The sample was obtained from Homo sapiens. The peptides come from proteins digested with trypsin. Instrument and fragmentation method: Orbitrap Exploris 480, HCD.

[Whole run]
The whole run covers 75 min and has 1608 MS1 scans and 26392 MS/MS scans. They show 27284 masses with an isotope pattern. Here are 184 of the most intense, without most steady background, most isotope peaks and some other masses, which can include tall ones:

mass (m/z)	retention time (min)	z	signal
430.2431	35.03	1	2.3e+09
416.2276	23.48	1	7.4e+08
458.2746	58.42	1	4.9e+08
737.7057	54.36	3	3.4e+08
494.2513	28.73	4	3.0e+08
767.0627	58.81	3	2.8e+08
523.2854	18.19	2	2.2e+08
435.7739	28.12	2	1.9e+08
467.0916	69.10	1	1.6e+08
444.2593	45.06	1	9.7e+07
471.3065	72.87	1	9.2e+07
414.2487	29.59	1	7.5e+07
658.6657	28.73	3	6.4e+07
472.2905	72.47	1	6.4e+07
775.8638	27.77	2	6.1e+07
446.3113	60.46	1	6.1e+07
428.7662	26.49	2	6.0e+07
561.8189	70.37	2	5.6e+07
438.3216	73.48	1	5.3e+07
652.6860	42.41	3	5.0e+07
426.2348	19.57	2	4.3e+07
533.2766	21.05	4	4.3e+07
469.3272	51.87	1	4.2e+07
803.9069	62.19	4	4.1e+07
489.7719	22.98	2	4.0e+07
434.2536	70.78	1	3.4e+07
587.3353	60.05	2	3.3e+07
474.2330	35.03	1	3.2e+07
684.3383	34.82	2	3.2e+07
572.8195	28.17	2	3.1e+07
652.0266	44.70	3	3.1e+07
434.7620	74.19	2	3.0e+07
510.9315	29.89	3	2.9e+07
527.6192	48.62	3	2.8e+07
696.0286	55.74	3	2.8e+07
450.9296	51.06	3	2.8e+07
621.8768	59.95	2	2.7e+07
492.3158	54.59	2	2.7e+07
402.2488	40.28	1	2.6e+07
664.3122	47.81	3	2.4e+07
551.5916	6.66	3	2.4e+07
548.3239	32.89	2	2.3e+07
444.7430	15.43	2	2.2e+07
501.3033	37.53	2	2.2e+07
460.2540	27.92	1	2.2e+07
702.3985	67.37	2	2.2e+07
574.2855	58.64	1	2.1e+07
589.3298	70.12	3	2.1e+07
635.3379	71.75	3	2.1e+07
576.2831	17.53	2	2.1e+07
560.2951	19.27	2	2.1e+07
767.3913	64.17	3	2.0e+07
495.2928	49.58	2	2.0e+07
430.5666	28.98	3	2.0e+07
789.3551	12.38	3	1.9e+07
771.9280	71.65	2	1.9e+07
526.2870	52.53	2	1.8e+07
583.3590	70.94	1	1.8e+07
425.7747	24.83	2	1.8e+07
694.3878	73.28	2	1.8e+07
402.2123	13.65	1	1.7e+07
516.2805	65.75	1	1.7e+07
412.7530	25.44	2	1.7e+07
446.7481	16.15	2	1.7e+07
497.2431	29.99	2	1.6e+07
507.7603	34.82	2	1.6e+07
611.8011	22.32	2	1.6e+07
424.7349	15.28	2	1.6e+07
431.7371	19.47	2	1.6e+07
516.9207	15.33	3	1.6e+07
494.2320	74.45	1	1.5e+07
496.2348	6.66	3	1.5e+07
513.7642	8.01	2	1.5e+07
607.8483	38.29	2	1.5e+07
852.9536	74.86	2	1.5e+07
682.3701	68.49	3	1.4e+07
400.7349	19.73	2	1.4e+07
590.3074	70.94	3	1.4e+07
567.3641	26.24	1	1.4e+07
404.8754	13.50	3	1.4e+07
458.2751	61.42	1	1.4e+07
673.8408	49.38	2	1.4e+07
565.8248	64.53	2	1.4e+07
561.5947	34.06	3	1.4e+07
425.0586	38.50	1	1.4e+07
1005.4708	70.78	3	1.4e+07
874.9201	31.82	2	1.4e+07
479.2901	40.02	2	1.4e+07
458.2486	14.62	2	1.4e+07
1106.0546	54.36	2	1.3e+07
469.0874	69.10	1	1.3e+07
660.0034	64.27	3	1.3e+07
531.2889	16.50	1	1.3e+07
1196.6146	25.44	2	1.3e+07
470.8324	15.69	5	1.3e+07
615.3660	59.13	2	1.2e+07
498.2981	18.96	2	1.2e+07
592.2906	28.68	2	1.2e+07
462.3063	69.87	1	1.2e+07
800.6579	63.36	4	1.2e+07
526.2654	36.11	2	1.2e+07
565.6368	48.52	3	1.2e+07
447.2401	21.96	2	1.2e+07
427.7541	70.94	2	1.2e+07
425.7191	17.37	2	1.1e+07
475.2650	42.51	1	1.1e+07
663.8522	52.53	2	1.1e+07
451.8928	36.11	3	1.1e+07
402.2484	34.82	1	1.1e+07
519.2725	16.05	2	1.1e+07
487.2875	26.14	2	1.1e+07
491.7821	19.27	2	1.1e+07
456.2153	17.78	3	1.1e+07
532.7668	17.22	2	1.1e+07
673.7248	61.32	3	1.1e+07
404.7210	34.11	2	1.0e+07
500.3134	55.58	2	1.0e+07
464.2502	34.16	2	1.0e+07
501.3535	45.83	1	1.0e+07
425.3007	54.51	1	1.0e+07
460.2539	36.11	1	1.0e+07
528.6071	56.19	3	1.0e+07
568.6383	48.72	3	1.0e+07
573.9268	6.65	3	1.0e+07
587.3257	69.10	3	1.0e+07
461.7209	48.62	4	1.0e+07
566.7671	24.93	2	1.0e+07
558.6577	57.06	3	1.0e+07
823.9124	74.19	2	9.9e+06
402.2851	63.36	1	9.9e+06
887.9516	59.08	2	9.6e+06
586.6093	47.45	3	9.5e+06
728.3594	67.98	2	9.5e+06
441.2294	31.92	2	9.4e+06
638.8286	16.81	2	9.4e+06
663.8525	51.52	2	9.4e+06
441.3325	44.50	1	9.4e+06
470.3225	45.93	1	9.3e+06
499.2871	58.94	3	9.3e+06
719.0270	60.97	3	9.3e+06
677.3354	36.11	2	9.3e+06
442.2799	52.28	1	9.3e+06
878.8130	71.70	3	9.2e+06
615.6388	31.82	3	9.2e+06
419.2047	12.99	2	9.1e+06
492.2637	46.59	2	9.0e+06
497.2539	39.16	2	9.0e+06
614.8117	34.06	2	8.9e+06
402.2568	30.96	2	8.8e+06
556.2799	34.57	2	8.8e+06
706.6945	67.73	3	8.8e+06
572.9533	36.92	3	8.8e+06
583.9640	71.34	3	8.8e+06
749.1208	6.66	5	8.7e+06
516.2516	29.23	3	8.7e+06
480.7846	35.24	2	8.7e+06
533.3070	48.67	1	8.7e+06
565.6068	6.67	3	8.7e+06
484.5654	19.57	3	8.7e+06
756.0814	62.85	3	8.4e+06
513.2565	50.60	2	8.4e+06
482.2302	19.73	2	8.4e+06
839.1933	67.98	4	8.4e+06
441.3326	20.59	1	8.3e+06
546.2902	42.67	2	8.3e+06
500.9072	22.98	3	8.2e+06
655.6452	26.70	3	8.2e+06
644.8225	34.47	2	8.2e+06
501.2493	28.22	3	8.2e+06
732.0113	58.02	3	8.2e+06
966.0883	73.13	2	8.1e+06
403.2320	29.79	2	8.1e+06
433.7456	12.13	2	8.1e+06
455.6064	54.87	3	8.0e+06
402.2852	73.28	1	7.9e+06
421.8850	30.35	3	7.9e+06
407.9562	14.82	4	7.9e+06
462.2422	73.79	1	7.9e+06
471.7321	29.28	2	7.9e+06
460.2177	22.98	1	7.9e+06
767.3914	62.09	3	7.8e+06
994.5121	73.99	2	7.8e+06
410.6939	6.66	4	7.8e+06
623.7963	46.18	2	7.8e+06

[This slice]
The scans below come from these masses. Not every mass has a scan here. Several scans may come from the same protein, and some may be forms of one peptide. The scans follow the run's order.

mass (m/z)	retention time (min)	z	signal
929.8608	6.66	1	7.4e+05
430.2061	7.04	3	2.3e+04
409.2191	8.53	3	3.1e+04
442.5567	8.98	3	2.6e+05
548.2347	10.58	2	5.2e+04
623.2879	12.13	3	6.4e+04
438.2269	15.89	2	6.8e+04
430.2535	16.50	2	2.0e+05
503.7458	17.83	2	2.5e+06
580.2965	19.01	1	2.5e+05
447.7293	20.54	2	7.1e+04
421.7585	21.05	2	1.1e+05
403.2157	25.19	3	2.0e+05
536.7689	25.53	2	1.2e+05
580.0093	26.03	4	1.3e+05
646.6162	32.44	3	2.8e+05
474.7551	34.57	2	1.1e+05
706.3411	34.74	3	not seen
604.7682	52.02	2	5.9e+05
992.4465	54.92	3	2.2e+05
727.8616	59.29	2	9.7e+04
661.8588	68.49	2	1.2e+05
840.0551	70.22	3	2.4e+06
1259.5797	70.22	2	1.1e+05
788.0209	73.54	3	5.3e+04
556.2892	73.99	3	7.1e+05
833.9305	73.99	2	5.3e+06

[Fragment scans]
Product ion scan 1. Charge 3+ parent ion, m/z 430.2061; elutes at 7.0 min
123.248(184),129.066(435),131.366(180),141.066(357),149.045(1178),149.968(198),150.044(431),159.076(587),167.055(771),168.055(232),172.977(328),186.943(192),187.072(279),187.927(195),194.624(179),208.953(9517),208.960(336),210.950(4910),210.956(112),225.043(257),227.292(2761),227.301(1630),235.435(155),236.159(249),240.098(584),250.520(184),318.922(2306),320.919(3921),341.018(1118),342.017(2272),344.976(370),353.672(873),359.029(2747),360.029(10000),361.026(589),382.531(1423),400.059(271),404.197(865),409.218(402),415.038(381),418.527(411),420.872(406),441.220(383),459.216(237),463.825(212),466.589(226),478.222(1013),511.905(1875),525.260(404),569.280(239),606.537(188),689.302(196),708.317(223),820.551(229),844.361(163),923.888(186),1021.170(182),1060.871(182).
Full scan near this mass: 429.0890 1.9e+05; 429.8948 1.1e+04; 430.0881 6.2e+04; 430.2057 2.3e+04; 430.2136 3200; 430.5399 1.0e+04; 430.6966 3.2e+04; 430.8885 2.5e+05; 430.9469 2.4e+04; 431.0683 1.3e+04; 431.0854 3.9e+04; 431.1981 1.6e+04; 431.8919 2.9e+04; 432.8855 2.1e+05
Peak assignments: 441.220 [y3], 569.280 [y4], 353.672 [y5(2+)], 404.197 [y6(2+)], 525.260 [y8(2+)], 240.098 [b2]
First choice: (pyro)-QQELTHQEHR (prob. 90%)

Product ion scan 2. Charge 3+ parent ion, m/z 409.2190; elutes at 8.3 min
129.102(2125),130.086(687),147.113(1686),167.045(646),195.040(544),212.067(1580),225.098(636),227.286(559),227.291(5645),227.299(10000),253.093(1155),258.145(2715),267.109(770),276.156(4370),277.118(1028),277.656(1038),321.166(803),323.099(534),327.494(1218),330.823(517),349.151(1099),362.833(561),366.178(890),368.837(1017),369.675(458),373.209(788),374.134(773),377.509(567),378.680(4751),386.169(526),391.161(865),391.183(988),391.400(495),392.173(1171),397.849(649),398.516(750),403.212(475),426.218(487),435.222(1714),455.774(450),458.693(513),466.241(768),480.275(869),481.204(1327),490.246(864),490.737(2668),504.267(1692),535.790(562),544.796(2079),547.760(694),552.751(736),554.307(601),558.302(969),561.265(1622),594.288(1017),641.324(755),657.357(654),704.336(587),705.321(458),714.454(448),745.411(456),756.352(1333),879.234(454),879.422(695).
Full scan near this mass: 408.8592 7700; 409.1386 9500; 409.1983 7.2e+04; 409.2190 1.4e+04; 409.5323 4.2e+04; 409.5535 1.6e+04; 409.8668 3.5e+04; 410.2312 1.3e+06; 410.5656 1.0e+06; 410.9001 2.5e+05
Peak assignments: 745.411 [y6], 373.209 [y6(2+)], 480.275 [y8(2+)], 544.796 [y9(2+)], 267.109 [b2], 535.790 [y9-H2O(2+)], 403.212 [parent-H2O(3+)]
First choice: HETLPYGRPR (prob. 25%)
Apparently also in the isolation window: NNQIDHIDEK [z=3] - 147.113 [y1], 276.156 [y2], 391.183 [y3], 504.267 [y4], 641.324 [y5], 756.352 [y6]

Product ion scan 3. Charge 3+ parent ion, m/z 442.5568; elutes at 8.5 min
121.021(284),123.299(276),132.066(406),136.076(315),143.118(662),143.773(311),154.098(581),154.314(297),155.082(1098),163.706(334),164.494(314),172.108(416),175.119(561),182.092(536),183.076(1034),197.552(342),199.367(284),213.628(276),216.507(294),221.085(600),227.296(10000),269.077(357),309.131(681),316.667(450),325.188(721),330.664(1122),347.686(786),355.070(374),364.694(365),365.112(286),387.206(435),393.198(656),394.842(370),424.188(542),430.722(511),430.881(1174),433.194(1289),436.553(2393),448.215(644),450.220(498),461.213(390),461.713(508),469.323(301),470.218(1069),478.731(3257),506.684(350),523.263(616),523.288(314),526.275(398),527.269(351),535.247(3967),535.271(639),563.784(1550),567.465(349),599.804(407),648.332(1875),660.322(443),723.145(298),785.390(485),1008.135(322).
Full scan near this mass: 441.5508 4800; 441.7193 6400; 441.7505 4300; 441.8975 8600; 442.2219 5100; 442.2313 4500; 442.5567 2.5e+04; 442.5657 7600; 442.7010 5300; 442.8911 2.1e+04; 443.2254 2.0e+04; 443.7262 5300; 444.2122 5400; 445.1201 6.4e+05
Peak assignments: 175.119 [y1], 448.215 [y4], 535.247 [y5], 648.332 [y6], 785.390 [y7], 393.198 [y7(2+)], 450.220 [y8(2+)], 478.731 [y9(2+)], 535.271 [y10(2+)], 563.784 [y11(2+)], 470.218 [y9-NH3(2+)], 182.092 [b2-H2O], 183.076 [b2-NH3], 523.263 [b6-H2O], 660.322 [b7-H2O], 330.664 [b7-H2O(2+)], 387.206 [b8-H2O(2+)], 430.722 [b9-H2O(2+)], 172.108 [a2], 436.553 [parent-H2O(3+)], 309.131 [internal-GNH]
First choice: QAGLGNHLSGSER (prob. 99%)

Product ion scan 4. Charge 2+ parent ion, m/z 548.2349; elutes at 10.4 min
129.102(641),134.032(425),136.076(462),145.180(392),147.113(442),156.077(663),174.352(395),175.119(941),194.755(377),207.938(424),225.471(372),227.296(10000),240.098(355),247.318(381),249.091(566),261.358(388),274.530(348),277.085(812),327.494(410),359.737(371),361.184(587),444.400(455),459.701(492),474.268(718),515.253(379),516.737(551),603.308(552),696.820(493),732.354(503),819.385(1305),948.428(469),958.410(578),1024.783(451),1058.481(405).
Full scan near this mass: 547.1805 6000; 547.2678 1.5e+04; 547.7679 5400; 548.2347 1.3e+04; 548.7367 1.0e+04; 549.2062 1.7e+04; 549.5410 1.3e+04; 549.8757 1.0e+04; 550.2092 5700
Peak assignments: 175.119 [y1], 361.184 [y3], 474.268 [y4], 603.308 [y5], 732.354 [y6], 819.385 [y7], 948.428 [y8], 277.085 [b2], 249.091 [a2]
First choice: M(ox)ESEELADR (prob. 99%)

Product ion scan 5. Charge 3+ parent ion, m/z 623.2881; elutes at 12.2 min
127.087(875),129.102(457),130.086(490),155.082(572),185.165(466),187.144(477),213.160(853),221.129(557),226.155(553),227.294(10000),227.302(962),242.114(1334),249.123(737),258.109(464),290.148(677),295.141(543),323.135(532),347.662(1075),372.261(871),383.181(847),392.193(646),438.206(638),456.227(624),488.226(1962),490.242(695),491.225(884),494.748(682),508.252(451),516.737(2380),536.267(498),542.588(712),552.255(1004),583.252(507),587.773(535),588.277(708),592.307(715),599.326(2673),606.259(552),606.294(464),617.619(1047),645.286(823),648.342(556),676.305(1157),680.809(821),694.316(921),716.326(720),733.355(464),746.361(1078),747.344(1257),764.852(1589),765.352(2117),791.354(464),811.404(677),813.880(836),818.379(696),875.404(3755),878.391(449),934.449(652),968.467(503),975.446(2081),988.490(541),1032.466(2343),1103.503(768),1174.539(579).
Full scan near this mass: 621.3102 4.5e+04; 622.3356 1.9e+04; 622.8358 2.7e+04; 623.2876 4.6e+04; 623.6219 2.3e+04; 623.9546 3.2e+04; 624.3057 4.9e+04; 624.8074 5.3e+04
Peak assignments: 372.261 [y3], 648.342 [y5], 878.391 [y7], 975.446 [y8], 488.226 [y8(2+)], 1032.466 [y9], 516.737 [y9(2+)], 1103.503 [y10], 552.255 [y10(2+)], 1174.539 [y11], 587.773 [y11(2+)], 645.286 [y12(2+)], 680.809 [y13(2+)], 716.326 [y14(2+)], 764.852 [y15(2+)], 542.588 [y16(3+)], 508.252 [b6], 694.316 [b8], 765.352 [b9], 129.102 [y1-H2O], 130.086 [y1-NH3], 456.227 [y8-CH4SO(2+)], 968.467 [y9-CH4SO], 323.135 [b4-NH3], 490.242 [b6-H2O], 491.225 [b6-NH3], 676.305 [b8-H2O], 747.344 [b9-H2O], 818.379 [b10-H2O], 875.404 [b11-H2O], 617.619 [parent-NH3(3+)], 127.087 [internal-GP-CO], 155.082 [internal-GP], 226.155 [internal-PK], 258.109 [internal-AAD], 588.277 [y11(2+)+i]
First choice: QGGPPAADAAGPDDM(ox)EPKK (prob. 99%)

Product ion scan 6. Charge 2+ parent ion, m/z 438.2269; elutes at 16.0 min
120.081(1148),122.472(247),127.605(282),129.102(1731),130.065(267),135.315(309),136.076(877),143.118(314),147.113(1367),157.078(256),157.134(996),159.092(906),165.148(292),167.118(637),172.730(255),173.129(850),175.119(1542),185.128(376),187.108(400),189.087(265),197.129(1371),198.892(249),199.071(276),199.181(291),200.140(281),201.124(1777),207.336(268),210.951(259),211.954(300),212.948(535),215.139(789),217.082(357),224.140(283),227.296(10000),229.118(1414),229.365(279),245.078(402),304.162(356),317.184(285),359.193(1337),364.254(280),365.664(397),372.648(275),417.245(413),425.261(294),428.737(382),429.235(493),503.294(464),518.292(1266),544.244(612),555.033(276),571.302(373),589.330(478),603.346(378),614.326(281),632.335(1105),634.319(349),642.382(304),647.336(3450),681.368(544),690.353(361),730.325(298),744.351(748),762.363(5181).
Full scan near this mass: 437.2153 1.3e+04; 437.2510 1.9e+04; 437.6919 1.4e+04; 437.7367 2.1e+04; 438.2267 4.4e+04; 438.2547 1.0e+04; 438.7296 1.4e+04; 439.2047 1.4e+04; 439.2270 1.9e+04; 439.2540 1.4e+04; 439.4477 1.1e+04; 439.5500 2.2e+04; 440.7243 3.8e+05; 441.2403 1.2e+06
Peak assignments: 175.119 [y1], 304.162 [y2], 417.245 [y3], 518.292 [y4], 647.336 [y5], 762.363 [y6], 229.118 [b2], 744.351 [y6-H2O], 201.124 [a2]
First choice: IDETLER (prob. 99%)

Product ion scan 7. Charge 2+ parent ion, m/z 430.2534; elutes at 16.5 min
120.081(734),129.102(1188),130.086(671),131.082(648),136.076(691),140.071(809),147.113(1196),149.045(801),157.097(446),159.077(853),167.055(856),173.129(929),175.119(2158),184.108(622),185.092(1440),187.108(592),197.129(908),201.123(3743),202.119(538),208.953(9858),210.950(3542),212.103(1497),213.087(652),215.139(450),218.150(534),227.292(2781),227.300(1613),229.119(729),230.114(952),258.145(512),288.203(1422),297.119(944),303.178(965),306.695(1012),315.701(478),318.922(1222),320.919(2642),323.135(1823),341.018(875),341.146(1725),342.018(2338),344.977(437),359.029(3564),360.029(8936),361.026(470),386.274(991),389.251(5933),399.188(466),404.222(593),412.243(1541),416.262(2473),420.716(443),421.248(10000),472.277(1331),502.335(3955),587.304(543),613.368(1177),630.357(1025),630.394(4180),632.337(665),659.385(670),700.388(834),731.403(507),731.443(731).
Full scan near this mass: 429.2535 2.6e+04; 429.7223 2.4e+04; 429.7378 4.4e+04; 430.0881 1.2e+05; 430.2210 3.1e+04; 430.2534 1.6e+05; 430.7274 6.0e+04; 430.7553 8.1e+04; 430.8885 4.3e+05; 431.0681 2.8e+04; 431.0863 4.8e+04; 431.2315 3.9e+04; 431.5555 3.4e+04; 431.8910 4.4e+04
Peak assignments: 175.119 [y1], 288.203 [y2], 389.251 [y3], 502.335 [y4], 630.394 [y5], 315.701 [y5(2+)], 731.443 [y6], 230.114 [b2], 613.368 [y5-NH3], 306.695 [y5-H2O(2+)], 212.103 [b2-H2O], 213.087 [b2-NH3], 341.146 [b3-NH3], 202.119 [a2], 421.248 [parent-H2O(2+)]
First choice: QTQITLR (prob. 99%)

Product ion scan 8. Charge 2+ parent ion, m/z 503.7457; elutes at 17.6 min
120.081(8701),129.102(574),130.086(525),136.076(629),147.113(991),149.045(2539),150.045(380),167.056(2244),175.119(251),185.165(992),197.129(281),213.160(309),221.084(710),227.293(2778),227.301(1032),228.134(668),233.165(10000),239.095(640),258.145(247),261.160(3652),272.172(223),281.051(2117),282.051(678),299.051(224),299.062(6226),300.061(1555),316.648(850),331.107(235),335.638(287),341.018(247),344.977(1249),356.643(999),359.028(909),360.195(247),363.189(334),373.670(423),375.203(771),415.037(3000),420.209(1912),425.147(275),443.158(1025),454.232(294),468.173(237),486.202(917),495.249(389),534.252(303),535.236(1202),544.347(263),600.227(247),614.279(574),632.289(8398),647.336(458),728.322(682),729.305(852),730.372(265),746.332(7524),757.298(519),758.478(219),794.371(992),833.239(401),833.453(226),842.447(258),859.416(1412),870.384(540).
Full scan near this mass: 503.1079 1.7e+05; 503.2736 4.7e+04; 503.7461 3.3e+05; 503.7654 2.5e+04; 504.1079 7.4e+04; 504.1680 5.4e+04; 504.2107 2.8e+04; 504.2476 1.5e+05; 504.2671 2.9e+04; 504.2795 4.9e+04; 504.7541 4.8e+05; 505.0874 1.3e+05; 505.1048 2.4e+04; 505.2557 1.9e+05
Peak assignments: 147.113 [y1], 363.189 [y3], 420.209 [y4], 535.236 [y5], 632.289 [y6], 316.648 [y6(2+)], 746.332 [y7], 373.670 [y7(2+)], 859.416 [y8], 261.160 [b2], 375.203 [b3], 129.102 [y1-H2O], 130.086 [y1-NH3], 258.145 [y2-H2O], 614.279 [y6-H2O], 728.322 [y7-H2O], 729.305 [y7-NH3], 233.165 [a2], 228.134 [internal-LN], 120.081 [imm. F]
First choice: FLNPDGSEK (prob. 99%)

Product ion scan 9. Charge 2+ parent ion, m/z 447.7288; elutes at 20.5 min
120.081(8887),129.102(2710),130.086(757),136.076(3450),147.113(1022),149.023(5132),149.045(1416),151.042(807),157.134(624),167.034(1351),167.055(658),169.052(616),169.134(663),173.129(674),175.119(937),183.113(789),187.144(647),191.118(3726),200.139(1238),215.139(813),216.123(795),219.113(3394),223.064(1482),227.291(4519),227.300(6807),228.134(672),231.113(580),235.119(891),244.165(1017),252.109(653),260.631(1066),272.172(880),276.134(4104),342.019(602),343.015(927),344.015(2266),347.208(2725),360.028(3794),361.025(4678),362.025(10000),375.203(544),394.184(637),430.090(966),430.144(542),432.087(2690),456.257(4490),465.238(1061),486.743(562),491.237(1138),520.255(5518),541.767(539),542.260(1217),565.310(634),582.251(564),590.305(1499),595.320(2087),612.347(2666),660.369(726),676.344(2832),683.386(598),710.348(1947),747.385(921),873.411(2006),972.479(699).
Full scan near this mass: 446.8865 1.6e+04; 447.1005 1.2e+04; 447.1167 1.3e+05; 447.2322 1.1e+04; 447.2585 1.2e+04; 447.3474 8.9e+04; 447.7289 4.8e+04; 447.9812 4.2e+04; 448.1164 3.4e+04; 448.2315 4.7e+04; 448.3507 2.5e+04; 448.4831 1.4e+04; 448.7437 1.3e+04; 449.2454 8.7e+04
Peak assignments: 175.119 [y1], 520.255 [y4], 260.631 [y4(2+)], 676.344 [y6], 747.385 [y7], 219.113 [b2], 276.134 [b3], 375.203 [b4], 456.257 [y4-CH4SO], 612.347 [y6-CH4SO], 683.386 [y7-CH4SO], 191.118 [a2], 347.208 [a4], 228.134 [internal-AGV], 120.081 [imm. F]
First choice: FAGVPTM(ox)R (prob. 85%); else FAGVP(ox)TMR (prob. 10%)
The peaks do not settle the modification site.

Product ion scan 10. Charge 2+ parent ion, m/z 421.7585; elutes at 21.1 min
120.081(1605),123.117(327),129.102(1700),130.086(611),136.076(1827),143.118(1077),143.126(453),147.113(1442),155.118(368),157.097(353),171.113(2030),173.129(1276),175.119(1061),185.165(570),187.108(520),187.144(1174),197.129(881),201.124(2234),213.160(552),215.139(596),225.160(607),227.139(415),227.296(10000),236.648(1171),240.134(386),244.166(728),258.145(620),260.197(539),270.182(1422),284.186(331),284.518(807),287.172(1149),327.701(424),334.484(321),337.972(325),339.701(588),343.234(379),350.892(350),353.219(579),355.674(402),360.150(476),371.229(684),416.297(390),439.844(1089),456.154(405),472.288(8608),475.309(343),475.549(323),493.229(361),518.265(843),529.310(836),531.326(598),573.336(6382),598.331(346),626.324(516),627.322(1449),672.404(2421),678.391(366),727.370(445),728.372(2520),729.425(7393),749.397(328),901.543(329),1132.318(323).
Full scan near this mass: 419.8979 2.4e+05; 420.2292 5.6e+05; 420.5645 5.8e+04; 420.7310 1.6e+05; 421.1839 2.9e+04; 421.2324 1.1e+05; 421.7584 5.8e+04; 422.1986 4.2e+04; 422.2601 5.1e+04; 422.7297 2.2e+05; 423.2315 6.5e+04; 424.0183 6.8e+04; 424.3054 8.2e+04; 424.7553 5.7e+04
Peak assignments: 175.119 [y1], 472.288 [y4], 236.648 [y4(2+)], 573.336 [y5], 287.172 [y5(2+)], 672.404 [y6], 729.425 [y7], 171.113 [b2], 270.182 [b3], 371.229 [b4], 327.701 [y6-H2O(2+)], 353.219 [b4-H2O], 143.118 [a2], 343.234 [a4], 129.102 [internal-GV-CO], 157.097 [internal-GV], 173.129 [internal-VT-CO], 201.124 [internal-VT], 240.134 [internal-GVT-H2O], 258.145 [internal-GVT]
First choice: LGVTPTVR (prob. 98%)

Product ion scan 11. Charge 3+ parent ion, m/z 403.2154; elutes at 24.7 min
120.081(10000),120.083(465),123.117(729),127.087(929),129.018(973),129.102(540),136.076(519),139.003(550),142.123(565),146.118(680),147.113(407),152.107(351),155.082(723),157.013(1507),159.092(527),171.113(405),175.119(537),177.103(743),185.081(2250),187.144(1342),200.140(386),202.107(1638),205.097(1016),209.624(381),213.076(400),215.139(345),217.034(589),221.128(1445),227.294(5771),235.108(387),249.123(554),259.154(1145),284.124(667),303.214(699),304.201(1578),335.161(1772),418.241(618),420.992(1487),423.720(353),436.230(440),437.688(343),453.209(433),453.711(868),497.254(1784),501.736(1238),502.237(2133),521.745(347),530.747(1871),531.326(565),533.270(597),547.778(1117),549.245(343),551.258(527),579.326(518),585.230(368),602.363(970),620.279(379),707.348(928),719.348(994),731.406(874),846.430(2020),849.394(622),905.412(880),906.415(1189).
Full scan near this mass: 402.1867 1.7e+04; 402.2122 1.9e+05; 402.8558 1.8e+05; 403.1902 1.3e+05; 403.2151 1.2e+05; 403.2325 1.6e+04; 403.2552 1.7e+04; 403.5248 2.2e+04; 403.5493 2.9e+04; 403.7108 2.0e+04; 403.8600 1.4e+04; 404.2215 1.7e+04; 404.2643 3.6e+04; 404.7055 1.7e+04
Peak assignments: 147.113 [y1], 303.214 [y2], 531.326 [y4], 602.363 [y5], 731.406 [y6], 846.430 [y7], 423.720 [y7(2+)], 497.254 [y8(2+)], 547.778 [y9(2+)], 215.139 [b2], 129.102 [y1-H2O], 187.144 [a2], 120.081 [imm. F]
First choice: LTFDEAEVRK (prob. 99%)

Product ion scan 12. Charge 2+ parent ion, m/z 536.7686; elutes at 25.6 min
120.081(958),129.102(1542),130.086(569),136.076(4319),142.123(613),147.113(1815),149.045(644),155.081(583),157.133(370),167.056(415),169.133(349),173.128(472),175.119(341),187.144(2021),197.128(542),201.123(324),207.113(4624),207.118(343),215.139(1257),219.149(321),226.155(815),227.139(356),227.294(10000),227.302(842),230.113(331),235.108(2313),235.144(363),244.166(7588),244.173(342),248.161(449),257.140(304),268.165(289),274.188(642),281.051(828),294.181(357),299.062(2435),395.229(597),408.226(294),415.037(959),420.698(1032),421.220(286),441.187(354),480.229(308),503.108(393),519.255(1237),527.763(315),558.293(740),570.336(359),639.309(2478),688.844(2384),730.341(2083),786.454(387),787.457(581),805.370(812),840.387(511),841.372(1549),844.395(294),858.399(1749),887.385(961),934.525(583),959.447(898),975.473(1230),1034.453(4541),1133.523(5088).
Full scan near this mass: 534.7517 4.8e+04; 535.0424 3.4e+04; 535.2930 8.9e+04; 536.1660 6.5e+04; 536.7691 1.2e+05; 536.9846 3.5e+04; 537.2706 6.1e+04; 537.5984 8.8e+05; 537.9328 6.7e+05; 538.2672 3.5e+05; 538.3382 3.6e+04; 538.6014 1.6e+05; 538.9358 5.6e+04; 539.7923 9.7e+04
Peak assignments: 147.113 [y1], 248.161 [y2], 395.229 [y3], 558.293 [y4], 730.341 [y6], 858.399 [y7], 959.447 [y8], 480.229 [y8(2+)], 215.139 [b2], 129.102 [y1-H2O], 130.086 [y1-NH3], 840.387 [y7-H2O], 841.372 [y7-NH3], 420.698 [y7-H2O(2+)], 197.128 [b2-H2O], 187.144 [a2], 527.763 [parent-H2O(2+)], 120.081 [imm. F], 136.076 [imm. Y]
First choice: LTQGDYFTK (prob. 99%)

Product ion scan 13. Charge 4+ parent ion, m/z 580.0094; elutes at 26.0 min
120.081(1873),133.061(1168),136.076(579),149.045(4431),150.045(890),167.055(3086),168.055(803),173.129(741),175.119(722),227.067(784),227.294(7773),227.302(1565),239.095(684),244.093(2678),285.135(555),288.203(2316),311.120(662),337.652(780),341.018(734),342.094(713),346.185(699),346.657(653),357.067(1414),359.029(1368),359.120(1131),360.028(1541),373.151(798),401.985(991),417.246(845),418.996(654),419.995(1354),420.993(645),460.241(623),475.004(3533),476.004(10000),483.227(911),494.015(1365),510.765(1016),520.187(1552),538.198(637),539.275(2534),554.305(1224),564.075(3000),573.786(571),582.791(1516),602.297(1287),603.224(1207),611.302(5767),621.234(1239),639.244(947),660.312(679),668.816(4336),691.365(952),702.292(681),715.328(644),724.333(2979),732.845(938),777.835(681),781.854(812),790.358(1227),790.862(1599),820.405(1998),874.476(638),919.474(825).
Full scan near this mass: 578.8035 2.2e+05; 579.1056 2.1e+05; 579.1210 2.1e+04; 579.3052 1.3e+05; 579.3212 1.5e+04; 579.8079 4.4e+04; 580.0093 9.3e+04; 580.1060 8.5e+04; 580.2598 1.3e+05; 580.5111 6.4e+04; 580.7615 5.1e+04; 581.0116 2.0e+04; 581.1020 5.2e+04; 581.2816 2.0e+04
Peak assignments: 175.119 [y1], 288.203 [y2], 417.246 [y3], 554.305 [y4], 691.365 [y5], 346.185 [y5(2+)], 820.405 [y6], 919.474 [y7], 460.241 [y7(2+)], 510.765 [y8(2+)], 539.275 [y9(2+)], 582.791 [y10(2+)], 611.302 [y11(2+)], 668.816 [y12(2+)], 732.845 [y13(2+)], 790.358 [y14(2+)], 244.093 [b2], 538.198 [b4], 639.244 [b5], 573.786 [y10-H2O(2+)], 602.297 [y11-H2O(2+)], 724.333 [y13-NH3(2+)], 227.067 [b2-NH3], 373.151 [b3-H2O], 520.187 [b4-H2O], 621.234 [b5-H2O], 359.120 [internal-DQD], 120.081 [imm. F], 790.862 [y14(2+)+i]
First choice: ENFM(ox)TVDQDGSGTVEHHELR (prob. 99%)

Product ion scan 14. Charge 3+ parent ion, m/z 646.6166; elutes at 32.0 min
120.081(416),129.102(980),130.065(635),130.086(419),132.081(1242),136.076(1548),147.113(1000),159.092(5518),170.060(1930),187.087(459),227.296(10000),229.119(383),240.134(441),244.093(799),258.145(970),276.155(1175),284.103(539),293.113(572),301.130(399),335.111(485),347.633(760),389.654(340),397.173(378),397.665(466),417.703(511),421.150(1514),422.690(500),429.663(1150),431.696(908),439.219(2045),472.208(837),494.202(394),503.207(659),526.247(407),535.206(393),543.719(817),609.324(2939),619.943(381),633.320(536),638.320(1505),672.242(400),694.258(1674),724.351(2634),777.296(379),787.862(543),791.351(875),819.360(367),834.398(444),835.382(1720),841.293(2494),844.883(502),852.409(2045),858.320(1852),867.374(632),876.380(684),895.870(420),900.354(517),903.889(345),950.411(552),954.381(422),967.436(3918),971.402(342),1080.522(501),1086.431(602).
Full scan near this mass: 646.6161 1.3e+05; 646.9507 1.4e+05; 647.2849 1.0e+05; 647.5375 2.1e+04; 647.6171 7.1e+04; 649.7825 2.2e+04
Peak assignments: 147.113 [y1], 276.155 [y2], 439.219 [y3], 609.324 [y5], 724.351 [y6], 852.409 [y7], 967.436 [y8], 1080.522 [y9], 819.360 [y14(2+)], 876.380 [y15(2+)], 301.130 [b2], 858.320 [b7], 429.663 [b7(2+)], 971.402 [b8], 1086.431 [b9], 543.719 [b9(2+)], 129.102 [y1-H2O], 130.086 [y1-NH3], 258.145 [y2-H2O], 834.398 [y7-H2O], 835.382 [y7-NH3], 417.703 [y7-H2O(2+)], 950.411 [y8-NH3], 867.374 [y15-H2O(2+)], 284.103 [b2-NH3], 694.258 [b6-NH3], 347.633 [b6-NH3(2+)], 841.293 [b7-NH3], 421.150 [b7-NH3(2+)], 954.381 [b8-NH3], 535.206 [b9-NH3(2+)], 229.119 [internal-ID], 244.093 [internal-DQ], 293.113 [internal-YE], 136.076 [imm. Y], 159.092 [imm. W]
First choice: WNGHTDM(ox)IDQDGLYEK (prob. 99%)

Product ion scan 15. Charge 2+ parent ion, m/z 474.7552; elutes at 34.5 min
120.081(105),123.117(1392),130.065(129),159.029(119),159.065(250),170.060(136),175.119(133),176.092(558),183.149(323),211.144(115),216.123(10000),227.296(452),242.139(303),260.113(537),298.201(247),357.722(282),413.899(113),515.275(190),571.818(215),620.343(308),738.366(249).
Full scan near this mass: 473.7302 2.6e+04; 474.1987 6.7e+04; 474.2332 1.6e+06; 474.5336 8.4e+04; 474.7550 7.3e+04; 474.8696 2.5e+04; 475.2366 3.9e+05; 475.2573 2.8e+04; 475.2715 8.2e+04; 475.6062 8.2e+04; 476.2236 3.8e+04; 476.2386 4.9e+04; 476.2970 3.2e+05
Peak assignments: no assignments
First choice: unidentified

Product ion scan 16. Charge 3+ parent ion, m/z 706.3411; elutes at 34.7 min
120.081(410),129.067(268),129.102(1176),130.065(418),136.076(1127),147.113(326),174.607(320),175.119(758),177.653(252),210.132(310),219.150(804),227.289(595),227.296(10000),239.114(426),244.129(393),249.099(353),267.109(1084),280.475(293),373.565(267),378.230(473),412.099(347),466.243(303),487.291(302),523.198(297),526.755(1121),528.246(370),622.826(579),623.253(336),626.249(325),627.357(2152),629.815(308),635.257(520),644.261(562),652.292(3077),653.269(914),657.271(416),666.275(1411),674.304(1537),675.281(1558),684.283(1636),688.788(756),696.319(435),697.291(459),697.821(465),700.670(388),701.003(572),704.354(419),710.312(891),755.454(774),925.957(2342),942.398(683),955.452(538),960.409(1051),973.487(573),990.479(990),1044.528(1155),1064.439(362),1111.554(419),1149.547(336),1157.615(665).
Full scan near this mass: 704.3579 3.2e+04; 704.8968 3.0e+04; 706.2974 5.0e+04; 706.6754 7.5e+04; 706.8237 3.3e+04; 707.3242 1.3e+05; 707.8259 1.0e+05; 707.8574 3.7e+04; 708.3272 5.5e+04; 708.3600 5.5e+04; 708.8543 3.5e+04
Peak assignments: 175.119 [y1], 627.357 [y5], 755.454 [y6], 378.230 [y6(2+)], 973.487 [y8], 1044.528 [y9], 1157.615 [y10], 622.826 [y11(2+)], 704.354 [y12(2+)], 925.957 [y16(2+)], 990.479 [y17(2+)], 267.109 [b2], 710.312 [b6], 960.409 [b8], 249.099 [b2-H2O], 942.398 [b8-H2O], 528.246 [b9-H2O(2+)], 239.114 [a2], 700.670 [parent-NH3(3+)], 136.076 [imm. Y], 701.003 [parent-NH3(3+)+i]
First choice: HESENLYSIACDKPQQVR (prob. 99%)

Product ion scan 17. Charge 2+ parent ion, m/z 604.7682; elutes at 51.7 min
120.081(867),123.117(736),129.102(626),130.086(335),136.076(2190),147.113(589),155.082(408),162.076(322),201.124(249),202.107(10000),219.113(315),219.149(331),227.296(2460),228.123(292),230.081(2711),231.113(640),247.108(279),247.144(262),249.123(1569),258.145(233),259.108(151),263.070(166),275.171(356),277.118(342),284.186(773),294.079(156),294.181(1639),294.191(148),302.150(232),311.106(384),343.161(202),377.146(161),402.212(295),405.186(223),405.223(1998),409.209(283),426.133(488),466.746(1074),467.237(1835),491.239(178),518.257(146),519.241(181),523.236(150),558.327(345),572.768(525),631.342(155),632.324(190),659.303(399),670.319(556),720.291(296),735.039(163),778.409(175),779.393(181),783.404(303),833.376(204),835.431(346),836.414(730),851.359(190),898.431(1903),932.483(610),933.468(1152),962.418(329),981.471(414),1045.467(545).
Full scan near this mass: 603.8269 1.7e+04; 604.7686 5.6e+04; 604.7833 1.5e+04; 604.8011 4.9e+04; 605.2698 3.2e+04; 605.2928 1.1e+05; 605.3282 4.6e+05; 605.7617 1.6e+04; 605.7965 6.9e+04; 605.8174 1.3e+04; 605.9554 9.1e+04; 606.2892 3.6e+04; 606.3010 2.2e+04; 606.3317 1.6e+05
Peak assignments: 147.113 [y1], 294.181 [y2], 409.209 [y3], 670.319 [y5], 783.404 [y6], 898.431 [y7], 1045.467 [y8], 523.236 [y8(2+)], 311.106 [b2], 426.133 [b3], 129.102 [y1-H2O], 130.086 [y1-NH3], 981.471 [y8-CH4SO], 491.239 [y8-CH4SO(2+)], 247.108 [b2-CH4SO], 851.359 [b7-CH4SO], 572.768 [parent-CH4SO(2+)], 343.161 [internal-DIN], 377.146 [internal-NFD], 120.081 [imm. F], 136.076 [imm. Y]
First choice: YM(ox)DINFDFK (prob. 98%)

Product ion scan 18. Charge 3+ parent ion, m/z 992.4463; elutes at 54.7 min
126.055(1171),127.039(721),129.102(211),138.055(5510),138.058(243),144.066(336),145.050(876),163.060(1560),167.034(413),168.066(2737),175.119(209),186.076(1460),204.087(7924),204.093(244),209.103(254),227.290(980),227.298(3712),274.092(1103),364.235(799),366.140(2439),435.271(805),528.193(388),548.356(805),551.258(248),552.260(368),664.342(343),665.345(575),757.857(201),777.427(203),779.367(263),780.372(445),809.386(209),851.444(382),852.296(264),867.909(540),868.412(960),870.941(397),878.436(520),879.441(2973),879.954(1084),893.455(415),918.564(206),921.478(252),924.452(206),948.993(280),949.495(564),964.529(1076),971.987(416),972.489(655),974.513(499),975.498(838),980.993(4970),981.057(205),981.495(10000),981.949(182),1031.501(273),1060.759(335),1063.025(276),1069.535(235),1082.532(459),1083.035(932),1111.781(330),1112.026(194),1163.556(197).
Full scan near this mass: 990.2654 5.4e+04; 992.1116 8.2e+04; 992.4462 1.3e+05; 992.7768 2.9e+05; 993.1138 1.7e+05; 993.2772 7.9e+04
Peak assignments: 175.119 [y1], 364.235 [b3], 435.271 [b4], 548.356 [b5], 777.427 [b8], 757.857 [y14-NH3(2+)], 138.055 [HexNAc fragment], 144.066 [HexNAc fragment], 168.066 [HexNAc-2H2O], 186.076 [HexNAc-H2O], 204.087 [HexNAc], 366.140 [HexHexNAc], 528.193 [Hex2HexNAc], 980.993 [Y1(2+)], 1082.532 [Y2(2+)], 1163.556 [Y3(2+)], 209.103 [internal-HA], 981.495 [Y1(2+)+i], 1083.035 [Y2(2+)+i]
First choice: LLHALGGDDFLGM(ox)LN(HexNAc2Hex5)R isolated at M+1 (prob. 90%)

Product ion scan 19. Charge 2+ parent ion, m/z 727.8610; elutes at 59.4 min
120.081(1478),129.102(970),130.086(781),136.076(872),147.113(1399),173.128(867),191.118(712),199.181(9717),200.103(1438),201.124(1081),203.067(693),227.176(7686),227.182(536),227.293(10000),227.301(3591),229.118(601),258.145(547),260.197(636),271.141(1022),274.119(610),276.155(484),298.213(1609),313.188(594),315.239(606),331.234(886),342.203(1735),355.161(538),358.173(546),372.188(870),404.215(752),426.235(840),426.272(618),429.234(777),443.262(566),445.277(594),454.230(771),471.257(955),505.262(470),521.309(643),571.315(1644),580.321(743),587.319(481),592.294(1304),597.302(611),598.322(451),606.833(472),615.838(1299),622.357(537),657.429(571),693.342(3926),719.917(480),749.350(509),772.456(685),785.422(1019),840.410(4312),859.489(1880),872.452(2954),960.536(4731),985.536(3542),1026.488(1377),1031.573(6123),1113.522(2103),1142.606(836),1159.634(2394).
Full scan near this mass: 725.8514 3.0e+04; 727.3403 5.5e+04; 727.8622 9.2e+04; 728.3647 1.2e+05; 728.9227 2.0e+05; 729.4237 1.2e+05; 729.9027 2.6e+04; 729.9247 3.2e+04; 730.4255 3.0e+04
Peak assignments: 147.113 [y1], 276.155 [y2], 404.215 [y3], 505.262 [y4], 592.294 [y5], 693.342 [y6], 840.410 [y7], 1026.488 [y8], 1113.522 [y9], 227.176 [b2], 342.203 [b3], 429.234 [b4], 129.102 [y1-H2O], 130.086 [y1-NH3], 258.145 [y2-H2O], 597.302 [b5-H2O], 199.181 [a2], 120.081 [imm. F]
First choice: LLDSWFTSTQEK (prob. 99%)

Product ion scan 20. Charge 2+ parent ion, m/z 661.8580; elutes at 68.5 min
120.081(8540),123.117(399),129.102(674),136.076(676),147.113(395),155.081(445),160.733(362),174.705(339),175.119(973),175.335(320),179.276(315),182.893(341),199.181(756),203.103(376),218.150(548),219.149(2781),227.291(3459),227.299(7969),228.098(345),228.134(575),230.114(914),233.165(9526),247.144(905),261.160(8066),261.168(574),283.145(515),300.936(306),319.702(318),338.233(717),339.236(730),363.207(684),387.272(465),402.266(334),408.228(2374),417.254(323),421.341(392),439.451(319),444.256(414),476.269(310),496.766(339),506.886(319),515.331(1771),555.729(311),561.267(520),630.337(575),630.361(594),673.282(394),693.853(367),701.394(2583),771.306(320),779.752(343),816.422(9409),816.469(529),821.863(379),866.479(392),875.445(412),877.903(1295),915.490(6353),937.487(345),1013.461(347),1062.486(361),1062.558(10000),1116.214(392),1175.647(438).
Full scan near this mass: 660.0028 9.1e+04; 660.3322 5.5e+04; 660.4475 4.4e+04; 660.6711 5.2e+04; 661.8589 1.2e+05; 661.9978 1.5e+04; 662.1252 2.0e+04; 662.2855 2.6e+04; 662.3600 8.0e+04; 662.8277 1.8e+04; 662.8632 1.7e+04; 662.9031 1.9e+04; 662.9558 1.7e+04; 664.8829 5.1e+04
Peak assignments: 175.119 [y1], 387.272 [y3], 515.331 [y4], 630.361 [y5], 701.394 [y6], 816.422 [y7], 915.490 [y8], 1062.558 [y9], 1175.647 [y10], 261.160 [b2], 408.228 [b3], 233.165 [a2], 219.149 [internal-FV-CO], 247.144 [internal-FV], 120.081 [imm. F]
First choice: FLFVDADQIVR (prob. 99%)

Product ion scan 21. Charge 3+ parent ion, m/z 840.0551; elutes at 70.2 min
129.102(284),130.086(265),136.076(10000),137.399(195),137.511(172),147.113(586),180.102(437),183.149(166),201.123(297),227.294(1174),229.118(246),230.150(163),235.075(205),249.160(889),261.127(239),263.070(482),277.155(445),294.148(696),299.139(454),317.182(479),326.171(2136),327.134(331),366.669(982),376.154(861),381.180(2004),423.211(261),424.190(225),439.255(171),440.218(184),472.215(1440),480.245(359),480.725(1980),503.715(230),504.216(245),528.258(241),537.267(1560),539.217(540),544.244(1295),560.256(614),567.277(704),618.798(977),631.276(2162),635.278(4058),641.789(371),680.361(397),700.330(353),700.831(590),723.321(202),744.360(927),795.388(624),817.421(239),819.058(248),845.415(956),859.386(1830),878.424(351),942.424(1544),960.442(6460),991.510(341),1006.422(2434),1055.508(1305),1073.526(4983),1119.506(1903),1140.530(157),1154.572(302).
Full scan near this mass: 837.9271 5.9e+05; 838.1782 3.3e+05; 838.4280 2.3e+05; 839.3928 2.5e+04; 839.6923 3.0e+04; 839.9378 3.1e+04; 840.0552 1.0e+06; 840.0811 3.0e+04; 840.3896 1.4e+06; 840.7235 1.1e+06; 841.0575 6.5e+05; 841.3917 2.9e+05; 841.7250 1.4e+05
Peak assignments: 147.113 [y1], 294.148 [y2], 381.180 [y3], 544.244 [y4], 631.276 [y5], 744.360 [y6], 859.386 [y7], 1006.422 [y8], 503.715 [y8(2+)], 1119.506 [y9], 560.256 [y9(2+)], 641.789 [y10(2+)], 723.321 [y11(2+)], 472.215 [b4], 635.278 [b5], 366.669 [b6(2+)], 845.415 [b7], 423.211 [b7(2+)], 960.442 [b8], 480.725 [b8(2+)], 1073.526 [b9], 537.267 [b9(2+)], 618.798 [b10(2+)], 700.330 [b11(2+)], 129.102 [y1-H2O], 130.086 [y1-NH3], 230.150 [y2-CH4SO], 317.182 [y3-CH4SO], 480.245 [y4-CH4SO], 567.277 [y5-CH4SO], 680.361 [y6-CH4SO], 795.388 [y7-CH4SO], 942.424 [b8-H2O], 1055.508 [b9-H2O], 528.258 [b9-H2O(2+)], 817.421 [a7], 201.123 [internal-LS], 229.118 [internal-ID], 235.075 [internal-SM(ox)], 249.160 [internal-LY-CO], 261.127 [internal-LM(ox)], 263.070 [internal-M(ox)D], 277.155 [internal-LY], 299.139 [internal-YY-CO], 326.171 [internal-PID], 327.134 [internal-YY], 376.154 [internal-DYP], 424.190 [internal-YLM(ox)], 439.255 [internal-PIDL], 440.218 [internal-LYY], 539.217 [internal-YLM(ox)D], 136.076 [imm. Y], 504.216 [y8(2+)+i], 700.831 [b11(2+)+i]
First choice: RAEDYPIDLYYLM(ox)DLSYSM(ox)K (prob. 99%)

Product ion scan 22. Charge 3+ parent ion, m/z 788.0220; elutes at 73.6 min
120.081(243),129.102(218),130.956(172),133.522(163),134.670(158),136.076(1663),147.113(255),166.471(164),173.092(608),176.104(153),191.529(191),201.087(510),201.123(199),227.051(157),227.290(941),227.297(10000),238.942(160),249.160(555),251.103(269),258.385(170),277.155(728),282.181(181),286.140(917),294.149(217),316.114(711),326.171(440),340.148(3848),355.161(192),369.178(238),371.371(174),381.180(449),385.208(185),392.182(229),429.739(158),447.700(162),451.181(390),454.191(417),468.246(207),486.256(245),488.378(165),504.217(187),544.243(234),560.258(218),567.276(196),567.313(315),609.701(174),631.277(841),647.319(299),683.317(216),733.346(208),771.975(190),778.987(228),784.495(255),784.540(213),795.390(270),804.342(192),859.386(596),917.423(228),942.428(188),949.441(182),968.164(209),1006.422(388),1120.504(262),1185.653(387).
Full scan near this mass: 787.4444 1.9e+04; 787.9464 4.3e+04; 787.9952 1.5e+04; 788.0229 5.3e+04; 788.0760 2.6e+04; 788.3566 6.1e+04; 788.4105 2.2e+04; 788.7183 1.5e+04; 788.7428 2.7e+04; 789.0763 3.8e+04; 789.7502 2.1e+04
Against scan 21, the neutral mass is about 156.10 Da lighter. The peaks in common include scan 21's y1, y2, y3, y4, y5, y7, y8 and y9(2+). Shifted by that mass: scan 21's b4 to 316.114 (b3 here), b8 to 804.342 (b7 here), b9 to 917.423 (b8 here).
Peak assignments: 147.113 [y1], 294.149 [y2], 381.180 [y3], 544.243 [y4], 631.277 [y5], 859.386 [y7], 1006.422 [y8], 560.258 [y9(2+)], 201.087 [b2], 316.114 [b3], 804.342 [b7], 917.423 [b8], 129.102 [y1-H2O], 567.276 [y5-CH4SO], 795.390 [y7-CH4SO], 942.428 [y8-CH4SO], 173.092 [a2], 326.171 [internal-PID], 392.182 [internal-DLY], 136.076 [imm. Y]
First choice: AEDYPIDLYYLM(ox)DLSYSM(ox)K (prob. 99%)

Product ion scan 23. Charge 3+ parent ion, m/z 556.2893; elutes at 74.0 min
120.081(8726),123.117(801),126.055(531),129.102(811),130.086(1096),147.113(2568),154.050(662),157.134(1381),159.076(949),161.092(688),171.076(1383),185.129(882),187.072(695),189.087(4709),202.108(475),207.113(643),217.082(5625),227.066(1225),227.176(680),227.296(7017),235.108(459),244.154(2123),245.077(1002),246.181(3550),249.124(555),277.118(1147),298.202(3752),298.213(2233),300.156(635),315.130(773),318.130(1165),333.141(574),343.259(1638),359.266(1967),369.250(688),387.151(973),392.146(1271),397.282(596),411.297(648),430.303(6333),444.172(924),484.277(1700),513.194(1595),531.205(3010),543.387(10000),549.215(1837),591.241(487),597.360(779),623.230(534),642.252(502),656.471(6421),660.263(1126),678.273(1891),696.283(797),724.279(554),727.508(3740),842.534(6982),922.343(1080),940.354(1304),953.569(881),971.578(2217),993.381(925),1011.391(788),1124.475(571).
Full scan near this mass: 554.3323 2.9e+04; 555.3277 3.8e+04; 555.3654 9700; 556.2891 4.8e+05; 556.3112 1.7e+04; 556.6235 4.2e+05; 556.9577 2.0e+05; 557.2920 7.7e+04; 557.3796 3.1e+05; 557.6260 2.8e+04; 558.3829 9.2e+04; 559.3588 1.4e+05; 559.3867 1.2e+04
Peak assignments: 147.113 [y1], 246.181 [y2], 359.266 [y3], 430.303 [y4], 543.387 [y5], 656.471 [y6], 727.508 [y7], 842.534 [y8], 971.578 [y9], 217.082 [b2], 318.130 [b3], 549.215 [b6], 696.283 [b7], 940.354 [b9], 1011.391 [b10], 1124.475 [b11], 129.102 [y1-H2O], 130.086 [y1-NH3], 953.569 [y9-H2O], 387.151 [b4-H2O], 444.172 [b5-H2O], 531.205 [b6-H2O], 678.273 [b7-H2O], 922.343 [b9-H2O], 993.381 [b10-H2O], 189.087 [a2], 157.134 [internal-AL-CO], 159.076 [internal-DA-CO], 185.129 [internal-AL], 187.072 [internal-DA], 207.113 [internal-SF-CO], 227.066 [internal-ED-H2O], 227.176 [internal-LL], 235.108 [internal-SF], 245.077 [internal-ED], 249.124 [internal-FE-CO], 277.118 [internal-FE], 298.213 [internal-ALL], 300.156 [internal-DAL], 333.141 [internal-TSGS], 369.250 [internal-ALLA], 392.146 [internal-FED], 397.282 [internal-LAIV], 411.297 [internal-LLAI], 120.081 [imm. F]
First choice: SETSGSFEDALLAIVK (prob. 99%)

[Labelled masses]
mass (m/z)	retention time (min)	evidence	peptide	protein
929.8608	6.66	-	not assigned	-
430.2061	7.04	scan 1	(pyro)-QQELTHQEHR	VCL
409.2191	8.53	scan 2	HETLPYGRPR (only a guess)	ENPP1, if the peptide is right
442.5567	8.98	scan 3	QAGLGNHLSGSER	TGFBI
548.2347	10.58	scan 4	M(ox)ESEELADR	ENTPD1
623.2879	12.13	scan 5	QGGPPAADAAGPDDM(ox)EPKK	SSPN
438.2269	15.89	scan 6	IDETLER	DMD
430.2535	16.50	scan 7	QTQITLR	NPNT
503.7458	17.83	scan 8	FLNPDGSEK	PTGIS
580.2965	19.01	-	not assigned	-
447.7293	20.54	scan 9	FAGVPTM(ox)R (site uncertain)	SURF4
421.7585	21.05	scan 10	LGVTPTVR	HSPG2
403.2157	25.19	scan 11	LTFDEAEVRK	VCL
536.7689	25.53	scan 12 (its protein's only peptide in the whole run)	LTQGDYFTK	ART4 (rests on one peptide)
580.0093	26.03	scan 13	ENFM(ox)TVDQDGSGTVEHHELR	GCA
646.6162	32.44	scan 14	WNGHTDM(ox)IDQDGLYEK	PCYOX1
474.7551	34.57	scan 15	not assigned	-
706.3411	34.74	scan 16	HESENLYSIACDKPQQVR	COL6A2
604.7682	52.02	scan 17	YM(ox)DINFDFK	MYO1D (or a close relative)
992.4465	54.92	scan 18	LLHALGGDDFLGM(ox)LN(HexNAc2Hex5)R isolated at M+1	PCYOX1
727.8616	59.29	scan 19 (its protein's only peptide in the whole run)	LLDSWFTSTQEK	JAGN1 (rests on one peptide)
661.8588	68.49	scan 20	FLFVDADQIVR	UGGT1
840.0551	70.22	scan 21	RAEDYPIDLYYLM(ox)DLSYSM(ox)K	ITGB1
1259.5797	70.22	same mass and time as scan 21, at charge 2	RAEDYPIDLYYLM(ox)DLSYSM(ox)K	ITGB1
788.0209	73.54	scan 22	AEDYPIDLYYLM(ox)DLSYSM(ox)K	ITGB1
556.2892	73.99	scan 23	SETSGSFEDALLAIVK	ANXA4
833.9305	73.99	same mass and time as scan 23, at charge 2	SETSGSFEDALLAIVK	ANXA4

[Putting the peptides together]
- Scans 1 and 11: 2 peptides of Vinculin (VCL, P18206). These scans cover residues 124-133 and 179-188 of its 1134 residues.
- Scans 14 and 18: 2 peptides of Prenylcysteine oxidase 1 (PCYOX1, Q9UHG3). These scans cover residues 182-197 and 485-500 of its 505 residues.
- Scans 21 and 22: 2 peptides of Integrin beta-1 (ITGB1, P05556). These scans cover residues 137-156 of its 798 residues.